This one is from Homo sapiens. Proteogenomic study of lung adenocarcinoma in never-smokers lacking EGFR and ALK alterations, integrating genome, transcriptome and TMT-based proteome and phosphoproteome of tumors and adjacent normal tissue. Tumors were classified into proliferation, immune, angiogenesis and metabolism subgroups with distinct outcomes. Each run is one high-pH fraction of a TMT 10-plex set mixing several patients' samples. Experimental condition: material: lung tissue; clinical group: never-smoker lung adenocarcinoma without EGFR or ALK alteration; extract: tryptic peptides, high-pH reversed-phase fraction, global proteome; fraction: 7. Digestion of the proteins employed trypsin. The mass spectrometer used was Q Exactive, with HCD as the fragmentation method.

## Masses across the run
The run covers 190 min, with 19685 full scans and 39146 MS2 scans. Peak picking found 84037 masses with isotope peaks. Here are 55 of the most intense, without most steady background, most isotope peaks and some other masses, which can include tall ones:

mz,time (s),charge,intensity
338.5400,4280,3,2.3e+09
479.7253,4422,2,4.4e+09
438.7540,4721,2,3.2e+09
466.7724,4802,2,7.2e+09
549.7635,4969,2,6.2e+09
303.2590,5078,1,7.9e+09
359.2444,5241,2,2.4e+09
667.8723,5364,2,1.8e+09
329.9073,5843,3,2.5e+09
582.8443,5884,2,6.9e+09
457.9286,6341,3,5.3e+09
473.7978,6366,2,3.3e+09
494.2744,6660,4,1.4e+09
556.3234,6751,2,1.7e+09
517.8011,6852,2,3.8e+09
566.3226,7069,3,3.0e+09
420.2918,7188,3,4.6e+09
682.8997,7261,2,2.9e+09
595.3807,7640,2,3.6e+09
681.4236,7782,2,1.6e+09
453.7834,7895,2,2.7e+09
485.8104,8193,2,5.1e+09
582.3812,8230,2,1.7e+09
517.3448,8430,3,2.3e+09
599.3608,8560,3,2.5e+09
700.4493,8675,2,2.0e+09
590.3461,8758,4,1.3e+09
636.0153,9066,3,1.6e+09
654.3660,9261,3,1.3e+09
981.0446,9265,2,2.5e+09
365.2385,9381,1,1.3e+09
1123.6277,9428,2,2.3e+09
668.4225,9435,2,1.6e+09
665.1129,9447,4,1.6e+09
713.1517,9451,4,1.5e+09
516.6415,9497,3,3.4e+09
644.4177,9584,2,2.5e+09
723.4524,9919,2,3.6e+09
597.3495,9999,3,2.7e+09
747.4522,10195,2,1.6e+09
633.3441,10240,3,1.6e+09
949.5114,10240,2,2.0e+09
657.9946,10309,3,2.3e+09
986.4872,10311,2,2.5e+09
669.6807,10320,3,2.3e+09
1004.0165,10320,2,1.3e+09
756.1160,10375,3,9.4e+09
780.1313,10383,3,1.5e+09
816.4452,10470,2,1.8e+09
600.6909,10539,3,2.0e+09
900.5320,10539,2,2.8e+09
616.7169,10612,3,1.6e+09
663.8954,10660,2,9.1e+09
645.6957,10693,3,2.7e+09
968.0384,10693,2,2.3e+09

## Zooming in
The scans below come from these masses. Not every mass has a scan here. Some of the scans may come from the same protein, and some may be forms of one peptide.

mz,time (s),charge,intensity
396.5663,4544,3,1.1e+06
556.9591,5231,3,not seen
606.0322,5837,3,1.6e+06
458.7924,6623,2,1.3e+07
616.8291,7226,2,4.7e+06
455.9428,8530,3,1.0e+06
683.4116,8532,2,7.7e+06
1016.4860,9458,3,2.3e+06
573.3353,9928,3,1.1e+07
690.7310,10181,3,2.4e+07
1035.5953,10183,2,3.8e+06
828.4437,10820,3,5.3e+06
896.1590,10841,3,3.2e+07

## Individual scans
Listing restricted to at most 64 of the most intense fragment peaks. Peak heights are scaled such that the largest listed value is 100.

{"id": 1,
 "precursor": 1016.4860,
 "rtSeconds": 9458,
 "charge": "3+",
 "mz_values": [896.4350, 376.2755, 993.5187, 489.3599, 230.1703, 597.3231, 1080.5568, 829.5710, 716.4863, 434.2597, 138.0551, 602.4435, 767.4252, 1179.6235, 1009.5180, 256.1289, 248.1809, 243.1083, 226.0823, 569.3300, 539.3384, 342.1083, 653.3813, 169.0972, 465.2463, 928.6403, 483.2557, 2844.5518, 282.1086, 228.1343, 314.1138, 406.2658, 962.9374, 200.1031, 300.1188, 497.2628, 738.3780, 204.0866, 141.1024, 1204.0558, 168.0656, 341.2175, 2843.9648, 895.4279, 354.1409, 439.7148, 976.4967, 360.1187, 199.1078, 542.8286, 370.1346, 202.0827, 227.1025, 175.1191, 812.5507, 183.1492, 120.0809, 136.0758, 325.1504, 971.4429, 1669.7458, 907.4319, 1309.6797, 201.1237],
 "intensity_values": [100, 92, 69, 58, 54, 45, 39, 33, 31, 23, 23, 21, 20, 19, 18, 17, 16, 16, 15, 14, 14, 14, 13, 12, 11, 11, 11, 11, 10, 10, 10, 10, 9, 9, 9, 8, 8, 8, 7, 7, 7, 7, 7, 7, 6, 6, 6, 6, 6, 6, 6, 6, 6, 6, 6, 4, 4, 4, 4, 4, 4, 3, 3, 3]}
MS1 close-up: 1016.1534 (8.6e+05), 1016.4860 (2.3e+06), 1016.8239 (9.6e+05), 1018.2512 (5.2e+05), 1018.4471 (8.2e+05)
Annotation: -
Proposed peptide: unassigned

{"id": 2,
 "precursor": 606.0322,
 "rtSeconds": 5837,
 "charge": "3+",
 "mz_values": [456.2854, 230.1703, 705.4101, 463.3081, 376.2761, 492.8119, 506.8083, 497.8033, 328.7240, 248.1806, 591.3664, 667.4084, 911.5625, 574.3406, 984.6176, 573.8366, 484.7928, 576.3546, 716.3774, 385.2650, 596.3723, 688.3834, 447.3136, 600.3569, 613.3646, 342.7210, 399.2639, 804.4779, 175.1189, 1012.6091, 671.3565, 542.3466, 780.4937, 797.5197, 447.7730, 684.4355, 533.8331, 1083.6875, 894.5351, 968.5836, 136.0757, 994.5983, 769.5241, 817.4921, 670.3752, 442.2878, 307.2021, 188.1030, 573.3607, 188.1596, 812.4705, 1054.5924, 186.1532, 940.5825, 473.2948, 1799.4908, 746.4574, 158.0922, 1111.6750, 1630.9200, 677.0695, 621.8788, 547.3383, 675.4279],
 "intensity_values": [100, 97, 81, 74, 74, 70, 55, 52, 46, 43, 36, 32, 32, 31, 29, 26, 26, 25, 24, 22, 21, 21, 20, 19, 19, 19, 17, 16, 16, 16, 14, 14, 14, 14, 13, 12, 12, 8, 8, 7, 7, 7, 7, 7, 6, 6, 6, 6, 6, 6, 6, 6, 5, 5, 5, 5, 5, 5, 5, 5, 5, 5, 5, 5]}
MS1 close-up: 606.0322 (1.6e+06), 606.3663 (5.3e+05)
Annotation: 376.28 is y1; 463.31 is y2; 591.37 is y3; 705.41 is y4; 804.48 is y5; 307.20 is b3(2+); 684.44 is b4; 342.72 is b4(2+); 797.52 is b5; 399.26 is b5(2+); 911.56 is b6; 456.29 is b6(2+); 1012.61 is b7; 506.81 is b7(2+); 1111.68 is b8; 613.36 is b9(2+); 573.36 is y3-H2O; 574.34 is y3-NH3; 688.38 is y4-NH3; 596.37 is b3-NH3; 667.41 is b4-NH3; 780.49 is b5-NH3; 894.54 is b6-NH3; 447.77 is b6-NH3(2+); 994.60 is b7-H2O; 497.80 is b7-H2O(2+); 547.34 is b8-H2O(2+); 769.52 is a5; 984.62 is a7; 1083.69 is a8; 600.36 is precursor-NH3(3+); 230.17 is tag ion
Proposed peptide: [TMT6plex]-RVQALNTVNQSK[TMT6plex]
Match confidence: 99%
Other candidates: nothing close

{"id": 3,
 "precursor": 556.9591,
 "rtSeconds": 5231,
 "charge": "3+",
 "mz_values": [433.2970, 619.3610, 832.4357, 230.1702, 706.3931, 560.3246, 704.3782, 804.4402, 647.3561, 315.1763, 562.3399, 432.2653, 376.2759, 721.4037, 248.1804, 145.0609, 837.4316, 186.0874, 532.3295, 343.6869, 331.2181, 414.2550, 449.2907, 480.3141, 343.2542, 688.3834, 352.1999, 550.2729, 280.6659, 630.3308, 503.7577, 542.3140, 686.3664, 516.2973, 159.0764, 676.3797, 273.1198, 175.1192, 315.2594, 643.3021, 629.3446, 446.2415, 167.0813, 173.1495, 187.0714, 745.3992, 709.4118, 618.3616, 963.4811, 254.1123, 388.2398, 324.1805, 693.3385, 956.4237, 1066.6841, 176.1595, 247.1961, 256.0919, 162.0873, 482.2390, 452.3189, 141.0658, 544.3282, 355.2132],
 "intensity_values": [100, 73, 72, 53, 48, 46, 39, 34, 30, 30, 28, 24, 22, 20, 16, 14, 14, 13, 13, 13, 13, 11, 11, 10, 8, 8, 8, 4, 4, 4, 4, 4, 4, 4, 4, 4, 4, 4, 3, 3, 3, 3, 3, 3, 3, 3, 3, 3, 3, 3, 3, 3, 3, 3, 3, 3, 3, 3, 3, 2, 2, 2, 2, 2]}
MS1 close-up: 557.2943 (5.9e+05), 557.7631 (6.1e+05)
Annotation: 376.28 is y1; 433.30 is y2; 562.34 is y3; 619.36 is y4; 706.39 is y5; 837.43 is y6; 331.22 is b1; 432.27 is b2; 560.32 is b3; 647.36 is b4; 704.38 is b5; 832.44 is b6; 963.48 is b7; 544.33 is y3-H2O; 688.38 is y5-H2O; 414.26 is b2-H2O; 542.31 is b3-H2O; 629.34 is b4-H2O; 630.33 is b4-NH3; 686.37 is b5-H2O; 532.33 is a3; 676.38 is a5; 804.44 is a6; 145.06 is int. SG; 159.08 is int. GE-CO; 186.09 is int. GQ; 187.07 is int. GE; 273.12 is int. QSG; 230.17 is tag ion
Proposed peptide: [TMT6plex]-TTQSGQMSGEGK[TMT6plex]
Match confidence: 99%
Other candidates: nothing close

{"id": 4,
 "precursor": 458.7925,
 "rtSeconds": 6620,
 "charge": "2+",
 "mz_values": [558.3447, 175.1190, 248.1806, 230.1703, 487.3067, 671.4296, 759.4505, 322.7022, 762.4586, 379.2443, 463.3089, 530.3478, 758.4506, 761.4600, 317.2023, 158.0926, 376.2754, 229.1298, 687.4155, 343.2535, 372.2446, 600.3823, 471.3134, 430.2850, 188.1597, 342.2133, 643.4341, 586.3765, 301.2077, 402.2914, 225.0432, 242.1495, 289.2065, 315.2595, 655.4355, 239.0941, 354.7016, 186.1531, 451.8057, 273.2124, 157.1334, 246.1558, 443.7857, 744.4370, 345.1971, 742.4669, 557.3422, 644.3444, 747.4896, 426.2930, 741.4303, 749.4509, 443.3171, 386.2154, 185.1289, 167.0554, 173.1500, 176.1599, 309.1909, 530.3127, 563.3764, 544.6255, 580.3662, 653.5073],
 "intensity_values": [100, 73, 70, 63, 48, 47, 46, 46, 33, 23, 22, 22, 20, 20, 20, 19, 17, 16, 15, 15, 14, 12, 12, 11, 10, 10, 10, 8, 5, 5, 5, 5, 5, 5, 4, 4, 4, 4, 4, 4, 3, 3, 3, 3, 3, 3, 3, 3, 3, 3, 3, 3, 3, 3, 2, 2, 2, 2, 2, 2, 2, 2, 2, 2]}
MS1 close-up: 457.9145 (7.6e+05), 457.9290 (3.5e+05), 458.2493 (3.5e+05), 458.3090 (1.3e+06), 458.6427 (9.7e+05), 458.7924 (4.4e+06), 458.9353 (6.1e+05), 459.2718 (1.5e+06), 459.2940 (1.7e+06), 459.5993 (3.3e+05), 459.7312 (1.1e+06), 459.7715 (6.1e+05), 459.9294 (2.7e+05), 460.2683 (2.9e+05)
Annotation: 175.12 is y1; 246.16 is y2; 600.38 is y6; 317.20 is b1; 430.29 is b2; 487.31 is b3; 558.34 is b4; 671.43 is b5; 742.47 is b6; 158.09 is y1-NH3; 229.13 is y2-NH3; 342.21 is y3-NH3; 289.21 is a1; 402.29 is a2; 530.35 is a4; 643.43 is a5; 242.15 is int. LGA; 230.17 is tag ion
Proposed peptide: [TMT6plex]-SLGALAR
Match confidence: 95%
Other candidates: nothing close

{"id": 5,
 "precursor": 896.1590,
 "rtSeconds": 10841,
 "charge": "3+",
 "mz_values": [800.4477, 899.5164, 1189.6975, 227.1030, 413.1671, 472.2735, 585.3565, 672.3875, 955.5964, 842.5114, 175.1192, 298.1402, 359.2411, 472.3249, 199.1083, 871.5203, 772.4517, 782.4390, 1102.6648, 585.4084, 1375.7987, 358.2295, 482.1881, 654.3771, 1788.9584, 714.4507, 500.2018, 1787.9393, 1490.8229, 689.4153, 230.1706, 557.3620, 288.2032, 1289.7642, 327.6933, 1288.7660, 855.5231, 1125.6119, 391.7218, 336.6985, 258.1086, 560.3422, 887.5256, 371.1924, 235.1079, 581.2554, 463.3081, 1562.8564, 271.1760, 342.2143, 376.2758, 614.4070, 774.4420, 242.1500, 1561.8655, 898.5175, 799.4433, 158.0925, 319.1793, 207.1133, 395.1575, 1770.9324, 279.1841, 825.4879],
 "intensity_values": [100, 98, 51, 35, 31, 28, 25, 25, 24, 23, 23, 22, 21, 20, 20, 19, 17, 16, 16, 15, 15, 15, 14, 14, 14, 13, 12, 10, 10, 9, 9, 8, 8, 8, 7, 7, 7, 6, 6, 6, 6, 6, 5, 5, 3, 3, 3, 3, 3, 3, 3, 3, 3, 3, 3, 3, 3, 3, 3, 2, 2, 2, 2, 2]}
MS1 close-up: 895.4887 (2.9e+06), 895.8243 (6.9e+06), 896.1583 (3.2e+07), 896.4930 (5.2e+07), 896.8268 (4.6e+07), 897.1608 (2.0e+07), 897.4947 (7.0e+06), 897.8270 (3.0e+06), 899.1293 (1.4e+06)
Annotation: 175.12 is y1; 288.20 is y2; 359.24 is y3; 472.32 is y4; 585.41 is y5; 714.45 is y6; 842.51 is y7; 955.60 is y8; 1102.66 is y9; 1189.70 is y10; 1288.77 is y11; 1375.80 is y12; 1490.82 is y13; 1561.87 is y14; 358.23 is b1; 472.27 is b2; 585.36 is b3; 672.39 is b4; 800.45 is b5; 899.52 is b6; 1125.61 is b8; 158.09 is y1-NH3; 271.18 is y2-NH3; 342.21 is y3-NH3; 825.49 is y7-NH3; 1770.93 is y16-NH3; 654.38 is b4-H2O; 782.44 is b5-H2O; 557.36 is a3; 772.45 is a5; 871.52 is a6; 199.11 is int. PE-CO; 207.11 is int. SF-CO; 227.10 is int. PE; 235.11 is int. SF; 242.15 is int. LQ; 258.11 is int. QE; 298.14 is int. PEA; 371.19 is int. LQE; 413.17 is int. PEAD; 500.20 is int. PEADS; 230.17 is tag ion; 1289.76 is y11 isotope; 1562.86 is y14 isotope
Proposed peptide: [TMT6plex]-QNLSQVPEADSVSFLQELLALR
Match confidence: 99%
Other candidates: nothing close

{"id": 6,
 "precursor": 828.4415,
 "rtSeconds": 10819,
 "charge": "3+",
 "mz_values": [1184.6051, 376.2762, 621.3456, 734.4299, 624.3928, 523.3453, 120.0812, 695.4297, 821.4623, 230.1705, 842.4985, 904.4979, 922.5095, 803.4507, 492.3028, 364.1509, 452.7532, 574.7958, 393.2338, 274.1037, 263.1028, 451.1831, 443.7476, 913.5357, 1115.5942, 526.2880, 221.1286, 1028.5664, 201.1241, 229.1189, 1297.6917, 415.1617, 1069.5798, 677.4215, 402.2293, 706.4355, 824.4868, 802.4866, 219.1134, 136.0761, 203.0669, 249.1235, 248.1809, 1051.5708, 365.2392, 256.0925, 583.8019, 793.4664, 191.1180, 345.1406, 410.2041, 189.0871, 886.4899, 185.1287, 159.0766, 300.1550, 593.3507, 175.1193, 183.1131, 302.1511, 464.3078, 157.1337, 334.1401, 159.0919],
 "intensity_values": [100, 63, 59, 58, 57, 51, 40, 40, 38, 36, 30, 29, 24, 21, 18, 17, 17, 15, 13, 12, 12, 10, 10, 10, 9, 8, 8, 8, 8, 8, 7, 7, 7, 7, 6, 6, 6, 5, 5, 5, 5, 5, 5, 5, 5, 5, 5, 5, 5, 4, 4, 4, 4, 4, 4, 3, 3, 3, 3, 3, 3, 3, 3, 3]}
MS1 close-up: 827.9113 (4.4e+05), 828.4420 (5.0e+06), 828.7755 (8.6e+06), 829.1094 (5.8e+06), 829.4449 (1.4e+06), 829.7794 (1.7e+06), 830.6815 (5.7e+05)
Annotation: 376.28 is y1; 523.35 is y2; 624.39 is y3; 695.43 is y4; 842.50 is y5; 913.54 is y6; 1028.57 is y7; 1115.59 is y8; 393.23 is b1; 492.30 is b2; 621.35 is b3; 734.43 is b4; 821.46 is b5; 922.51 is b6; 1069.58 is b7; 1184.61 is b8; 1297.69 is b9; 677.42 is y4-H2O; 824.49 is y5-H2O; 803.45 is b5-H2O; 904.50 is b6-H2O; 1051.57 is b7-H2O; 365.24 is a1; 464.31 is a2; 593.35 is a3; 706.44 is a4; 793.47 is a5; 157.13 is int. IA-CO; 159.08 is int. AS; 183.11 is int. LS-H2O; 185.13 is int. IA; 189.09 is int. ST; 191.12 is int. AF-CO; 201.12 is int. LS; 203.07 is int. SD; 219.11 is int. AF; 221.13 is int. TF-CO; 229.12 is int. VE; 249.12 is int. TF; 256.09 is int. ASD-H2O; 263.10 is int. FD; 274.10 is int. ASD; 300.16 is int. DIA; 334.14 is int. DAF; 345.14 is int. ASDA; 364.15 is int. TFD; 451.18 is int. STFD; 120.08 is imm. F; 136.08 is imm. Y; 230.17 is tag ion
Proposed peptide: [TMT6plex]-YVELSTFDIASDAFATFK[TMT6plex]
Match confidence: 99%
Other candidates: nothing close

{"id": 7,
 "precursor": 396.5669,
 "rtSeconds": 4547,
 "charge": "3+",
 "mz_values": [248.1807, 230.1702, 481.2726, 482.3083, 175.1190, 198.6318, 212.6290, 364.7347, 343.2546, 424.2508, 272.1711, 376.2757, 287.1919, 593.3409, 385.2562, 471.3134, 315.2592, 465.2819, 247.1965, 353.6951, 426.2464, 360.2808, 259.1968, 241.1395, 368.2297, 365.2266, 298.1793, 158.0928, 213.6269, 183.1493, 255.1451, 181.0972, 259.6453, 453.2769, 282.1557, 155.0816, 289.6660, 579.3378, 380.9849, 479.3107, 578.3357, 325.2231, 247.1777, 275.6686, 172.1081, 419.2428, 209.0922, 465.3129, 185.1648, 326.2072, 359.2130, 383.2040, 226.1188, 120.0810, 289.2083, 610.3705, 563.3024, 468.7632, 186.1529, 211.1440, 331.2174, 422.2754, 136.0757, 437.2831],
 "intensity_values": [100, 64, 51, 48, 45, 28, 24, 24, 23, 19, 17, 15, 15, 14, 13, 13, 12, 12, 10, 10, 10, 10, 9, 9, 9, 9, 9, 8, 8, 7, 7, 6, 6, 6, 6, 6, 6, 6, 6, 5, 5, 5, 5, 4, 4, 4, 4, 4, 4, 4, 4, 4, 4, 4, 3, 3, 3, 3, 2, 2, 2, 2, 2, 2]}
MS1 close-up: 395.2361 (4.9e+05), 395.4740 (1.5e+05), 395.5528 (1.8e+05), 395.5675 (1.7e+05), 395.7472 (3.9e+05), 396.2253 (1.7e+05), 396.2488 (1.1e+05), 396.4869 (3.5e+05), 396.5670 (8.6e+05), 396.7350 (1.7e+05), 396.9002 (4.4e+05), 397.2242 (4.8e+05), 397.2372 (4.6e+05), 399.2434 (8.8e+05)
Annotation: 175.12 is y1; 385.26 is y3; 482.31 is y4; 610.37 is y5; 287.19 is b1; 424.25 is b2; 212.63 is b2(2+); 481.27 is b3; 241.14 is b3(2+); 289.67 is b4(2+); 353.70 is b5(2+); 158.09 is y1-NH3; 368.23 is y3-NH3; 465.28 is y4-NH3; 593.34 is y5-NH3; 259.20 is a1; 453.28 is a3; 230.17 is tag ion
Proposed peptide: [TMT6plex]-GHGPQPPLR
Match confidence: 98%
Other candidates: nothing close

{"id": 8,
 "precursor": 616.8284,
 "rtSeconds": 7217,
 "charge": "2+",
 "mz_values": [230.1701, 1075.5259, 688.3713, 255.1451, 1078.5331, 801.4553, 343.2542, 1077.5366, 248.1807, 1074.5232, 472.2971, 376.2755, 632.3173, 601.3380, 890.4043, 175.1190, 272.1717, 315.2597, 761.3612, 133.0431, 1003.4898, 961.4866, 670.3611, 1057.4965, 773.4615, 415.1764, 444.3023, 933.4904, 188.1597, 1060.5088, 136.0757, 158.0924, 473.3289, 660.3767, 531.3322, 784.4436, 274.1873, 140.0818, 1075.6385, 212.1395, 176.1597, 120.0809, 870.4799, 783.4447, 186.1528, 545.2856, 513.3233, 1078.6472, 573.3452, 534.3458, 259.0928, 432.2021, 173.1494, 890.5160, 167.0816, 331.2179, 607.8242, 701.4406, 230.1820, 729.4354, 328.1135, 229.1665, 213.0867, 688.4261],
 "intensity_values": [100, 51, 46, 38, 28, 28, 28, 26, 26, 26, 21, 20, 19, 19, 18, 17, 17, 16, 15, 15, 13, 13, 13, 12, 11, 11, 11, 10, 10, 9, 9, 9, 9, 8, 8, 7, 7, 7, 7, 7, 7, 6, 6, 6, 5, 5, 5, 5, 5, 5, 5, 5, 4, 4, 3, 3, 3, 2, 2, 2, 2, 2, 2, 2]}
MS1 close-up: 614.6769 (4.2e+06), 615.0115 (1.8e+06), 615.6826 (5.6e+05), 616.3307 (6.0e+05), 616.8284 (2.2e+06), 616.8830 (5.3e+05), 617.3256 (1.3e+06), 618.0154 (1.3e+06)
Annotation: 175.12 is y1; 272.17 is y2; 432.20 is y3; 545.29 is y4; 632.32 is y5; 761.36 is y6; 890.40 is y7; 343.25 is b1; 472.30 is b2; 601.34 is b3; 688.37 is b4; 801.46 is b5; 961.49 is b6; 158.09 is y1-NH3; 255.15 is y2-NH3; 415.18 is y3-NH3; 670.36 is b4-H2O; 783.44 is b5-H2O; 315.26 is a1; 444.30 is a2; 573.35 is a3; 660.38 is a4; 773.46 is a5; 933.49 is a6; 607.82 is precursor-H2O(2+); 259.09 is int. EE; 133.04 is imm. C(cam); 230.17 is tag ion
Proposed peptide: [TMT6plex]-LEESLC[Carbamidomethyl]PR
Match confidence: 99%
Other candidates: nothing close

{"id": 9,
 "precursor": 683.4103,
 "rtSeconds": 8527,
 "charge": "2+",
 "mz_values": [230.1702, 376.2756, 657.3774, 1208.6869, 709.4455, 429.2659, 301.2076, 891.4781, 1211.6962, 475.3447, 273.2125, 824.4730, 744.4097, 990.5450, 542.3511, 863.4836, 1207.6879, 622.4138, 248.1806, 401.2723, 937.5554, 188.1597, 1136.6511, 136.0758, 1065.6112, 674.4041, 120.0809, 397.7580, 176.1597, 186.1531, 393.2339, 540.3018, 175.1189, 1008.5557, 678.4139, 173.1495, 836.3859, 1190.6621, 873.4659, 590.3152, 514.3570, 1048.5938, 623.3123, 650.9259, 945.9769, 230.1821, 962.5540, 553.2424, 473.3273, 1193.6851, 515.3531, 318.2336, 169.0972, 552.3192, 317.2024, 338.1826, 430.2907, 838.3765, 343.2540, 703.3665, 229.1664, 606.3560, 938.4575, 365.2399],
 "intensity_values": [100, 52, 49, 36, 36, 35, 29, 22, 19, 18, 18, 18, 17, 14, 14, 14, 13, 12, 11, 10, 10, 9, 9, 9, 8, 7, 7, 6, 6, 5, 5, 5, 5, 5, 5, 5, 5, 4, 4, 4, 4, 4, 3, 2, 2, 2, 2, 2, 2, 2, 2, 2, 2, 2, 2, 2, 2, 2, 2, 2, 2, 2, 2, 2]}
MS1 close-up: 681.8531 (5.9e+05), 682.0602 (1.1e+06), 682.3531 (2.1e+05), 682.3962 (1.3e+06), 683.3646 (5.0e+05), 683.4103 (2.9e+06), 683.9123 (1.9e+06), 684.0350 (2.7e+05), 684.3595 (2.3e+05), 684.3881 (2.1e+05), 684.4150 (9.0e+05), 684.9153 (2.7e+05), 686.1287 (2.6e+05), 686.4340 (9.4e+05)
Annotation: 376.28 is y1; 475.34 is y2; 622.41 is y3; 709.45 is y4; 824.47 is y5; 937.56 is y6; 1065.61 is y7; 301.21 is b1; 429.27 is b2; 542.35 is b3; 657.38 is b4; 744.41 is b5; 891.48 is b6; 990.55 is b7; 1048.59 is y7-NH3; 873.47 is b6-H2O; 273.21 is a1; 401.27 is a2; 514.36 is a3; 863.48 is a6; 962.55 is a7; 674.40 is precursor-H2O(2+); 120.08 is imm. F; 230.17 is tag ion
Proposed peptide: [TMT6plex]-AQLDSFVK[TMT6plex]
Match confidence: 99%
Other candidates: nothing close

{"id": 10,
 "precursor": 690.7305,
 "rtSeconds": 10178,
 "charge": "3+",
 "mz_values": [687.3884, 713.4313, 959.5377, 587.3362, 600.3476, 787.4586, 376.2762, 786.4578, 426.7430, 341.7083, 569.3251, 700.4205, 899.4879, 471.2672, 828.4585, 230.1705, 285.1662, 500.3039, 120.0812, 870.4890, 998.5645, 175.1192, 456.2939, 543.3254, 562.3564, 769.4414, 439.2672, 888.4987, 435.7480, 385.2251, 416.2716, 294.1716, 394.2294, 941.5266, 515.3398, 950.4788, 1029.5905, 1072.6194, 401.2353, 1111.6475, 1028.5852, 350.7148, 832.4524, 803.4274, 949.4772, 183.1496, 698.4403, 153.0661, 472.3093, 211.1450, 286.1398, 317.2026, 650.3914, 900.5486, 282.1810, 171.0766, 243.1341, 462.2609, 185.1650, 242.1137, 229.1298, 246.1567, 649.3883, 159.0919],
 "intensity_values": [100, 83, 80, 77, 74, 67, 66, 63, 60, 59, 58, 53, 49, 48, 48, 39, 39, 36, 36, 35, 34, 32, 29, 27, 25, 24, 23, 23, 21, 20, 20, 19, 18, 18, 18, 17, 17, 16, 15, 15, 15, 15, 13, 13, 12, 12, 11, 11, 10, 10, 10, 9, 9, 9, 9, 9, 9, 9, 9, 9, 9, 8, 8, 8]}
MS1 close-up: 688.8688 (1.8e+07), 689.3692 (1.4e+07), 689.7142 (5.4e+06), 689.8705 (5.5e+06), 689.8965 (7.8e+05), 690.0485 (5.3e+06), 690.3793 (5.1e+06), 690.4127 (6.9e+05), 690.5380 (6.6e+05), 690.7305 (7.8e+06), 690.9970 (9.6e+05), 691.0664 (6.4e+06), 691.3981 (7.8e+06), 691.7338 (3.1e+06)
Annotation: 175.12 is y1; 246.16 is y2; 456.29 is y4; 543.33 is y5; 600.35 is y6; 713.43 is y7; 828.46 is y8; 899.49 is y9; 998.56 is y10; 1111.65 is y11; 401.24 is b2; 500.30 is b3; 587.34 is b4; 700.42 is b5; 787.46 is b6; 888.50 is b7; 959.54 is b8; 1072.62 is b9; 229.13 is y2-NH3; 439.27 is y4-NH3; 569.33 is b4-H2O; 769.44 is b6-H2O; 870.49 is b7-H2O; 941.53 is b8-H2O; 472.31 is a3; 183.15 is int. PL-CO; 211.15 is int. PL; 242.11 is int. GSP; 282.18 is int. PLA; 286.14 is int. VAD; 230.17 is tag ion
Proposed peptide: [TMT6plex]-GNVSLSTAIVADLGSPLAR
Match confidence: 99%
Other candidates: nothing close

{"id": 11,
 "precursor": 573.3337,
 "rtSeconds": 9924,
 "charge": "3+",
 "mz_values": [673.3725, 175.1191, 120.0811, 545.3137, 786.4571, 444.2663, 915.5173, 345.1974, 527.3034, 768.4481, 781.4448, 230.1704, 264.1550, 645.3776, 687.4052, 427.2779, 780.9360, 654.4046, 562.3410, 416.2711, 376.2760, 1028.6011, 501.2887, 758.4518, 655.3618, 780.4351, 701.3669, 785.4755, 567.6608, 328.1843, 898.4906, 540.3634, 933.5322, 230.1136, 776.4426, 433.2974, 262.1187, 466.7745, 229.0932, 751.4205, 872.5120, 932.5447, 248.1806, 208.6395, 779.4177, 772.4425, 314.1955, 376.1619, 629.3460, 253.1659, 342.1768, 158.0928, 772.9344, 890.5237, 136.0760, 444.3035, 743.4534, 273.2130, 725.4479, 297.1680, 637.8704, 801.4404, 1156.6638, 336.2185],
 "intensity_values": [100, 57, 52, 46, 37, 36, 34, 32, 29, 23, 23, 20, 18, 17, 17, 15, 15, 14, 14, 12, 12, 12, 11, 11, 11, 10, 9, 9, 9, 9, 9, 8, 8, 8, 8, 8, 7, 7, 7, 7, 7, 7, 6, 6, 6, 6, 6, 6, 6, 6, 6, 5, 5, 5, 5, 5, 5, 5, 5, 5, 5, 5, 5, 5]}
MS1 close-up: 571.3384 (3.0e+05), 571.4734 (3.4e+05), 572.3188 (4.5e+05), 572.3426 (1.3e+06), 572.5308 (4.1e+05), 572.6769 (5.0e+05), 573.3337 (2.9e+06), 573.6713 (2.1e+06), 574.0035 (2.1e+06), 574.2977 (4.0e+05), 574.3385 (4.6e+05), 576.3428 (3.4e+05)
Annotation: 175.12 is y1; 444.30 is y3; 336.22 is y5(2+); 785.48 is y6; 932.54 is y7; 466.77 is y7(2+); 637.87 is y10(2+); 687.41 is y11(2+); 345.20 is b1; 444.27 is b2; 545.31 is b3; 673.37 is b4; 786.46 is b5; 933.53 is b6; 772.44 is b11(2+); 158.09 is y1-NH3; 314.20 is y2-NH3; 427.28 is y3-NH3; 540.36 is y4-NH3; 654.40 is y5-NH3; 1028.60 is y8-NH3; 1156.66 is y9-NH3; 527.30 is b3-H2O; 655.36 is b4-H2O; 768.45 is b5-H2O; 915.52 is b6-H2O; 416.27 is a2; 645.38 is a4; 567.66 is precursor-NH3(3+); 229.09 is int. NN; 230.11 is int. TQ; 262.12 is int. FN; 342.18 is int. NNI; 376.16 is int. FNN; 120.08 is imm. F; 230.17 is tag ion
Proposed peptide: [TMT6plex]-DVTQIFNNILRR
Match confidence: 99%
Other candidates: nothing close

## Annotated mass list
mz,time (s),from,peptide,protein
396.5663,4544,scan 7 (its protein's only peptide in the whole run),[TMT6plex]-GHGPQPPLR,ZNF579 (rests on one peptide)
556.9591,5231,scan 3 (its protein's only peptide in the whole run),[TMT6plex]-TTQSGQMSGEGK[TMT6plex],CPSF6 (rests on one peptide)
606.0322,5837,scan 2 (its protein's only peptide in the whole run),[TMT6plex]-RVQALNTVNQSK[TMT6plex],SH3PXD2A (rests on one peptide)
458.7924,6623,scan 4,[TMT6plex]-SLGALAR,MFSD10
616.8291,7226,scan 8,[TMT6plex]-LEESLC[Carbamidomethyl]PR,TRIM47
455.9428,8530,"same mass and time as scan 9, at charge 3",[TMT6plex]-AQLDSFVK[TMT6plex],GOLGB1
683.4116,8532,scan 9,[TMT6plex]-AQLDSFVK[TMT6plex],GOLGB1
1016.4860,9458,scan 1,no label,-
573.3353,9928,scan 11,[TMT6plex]-DVTQIFNNILRR,CAB39L
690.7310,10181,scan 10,[TMT6plex]-GNVSLSTAIVADLGSPLAR,MFSD10
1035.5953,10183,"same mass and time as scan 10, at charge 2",[TMT6plex]-GNVSLSTAIVADLGSPLAR,MFSD10
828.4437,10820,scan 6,[TMT6plex]-YVELSTFDIASDAFATFK[TMT6plex],CAB39L
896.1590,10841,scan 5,[TMT6plex]-QNLSQVPEADSVSFLQELLALR,TRIM47

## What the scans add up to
- Scans 4 and 10: 2 peptides of Major facilitator superfamily domain-containing protein 10 (MFSD10, Q14728). These scans cover residues 155-173 and 402-408 of its 455 residues.
- Scans 5 and 8: 2 peptides of E3 ubiquitin-protein ligase TRIM47 (TRIM47, Q96LD4). These scans cover residues 177-184 and 319-340 of its 638 residues.
- Scans 6 and 11: 2 peptides of Calcium-binding protein 39-like (CAB39L, Q9H9S4). These scans cover residues 96-107 and 171-188 of its 337 residues.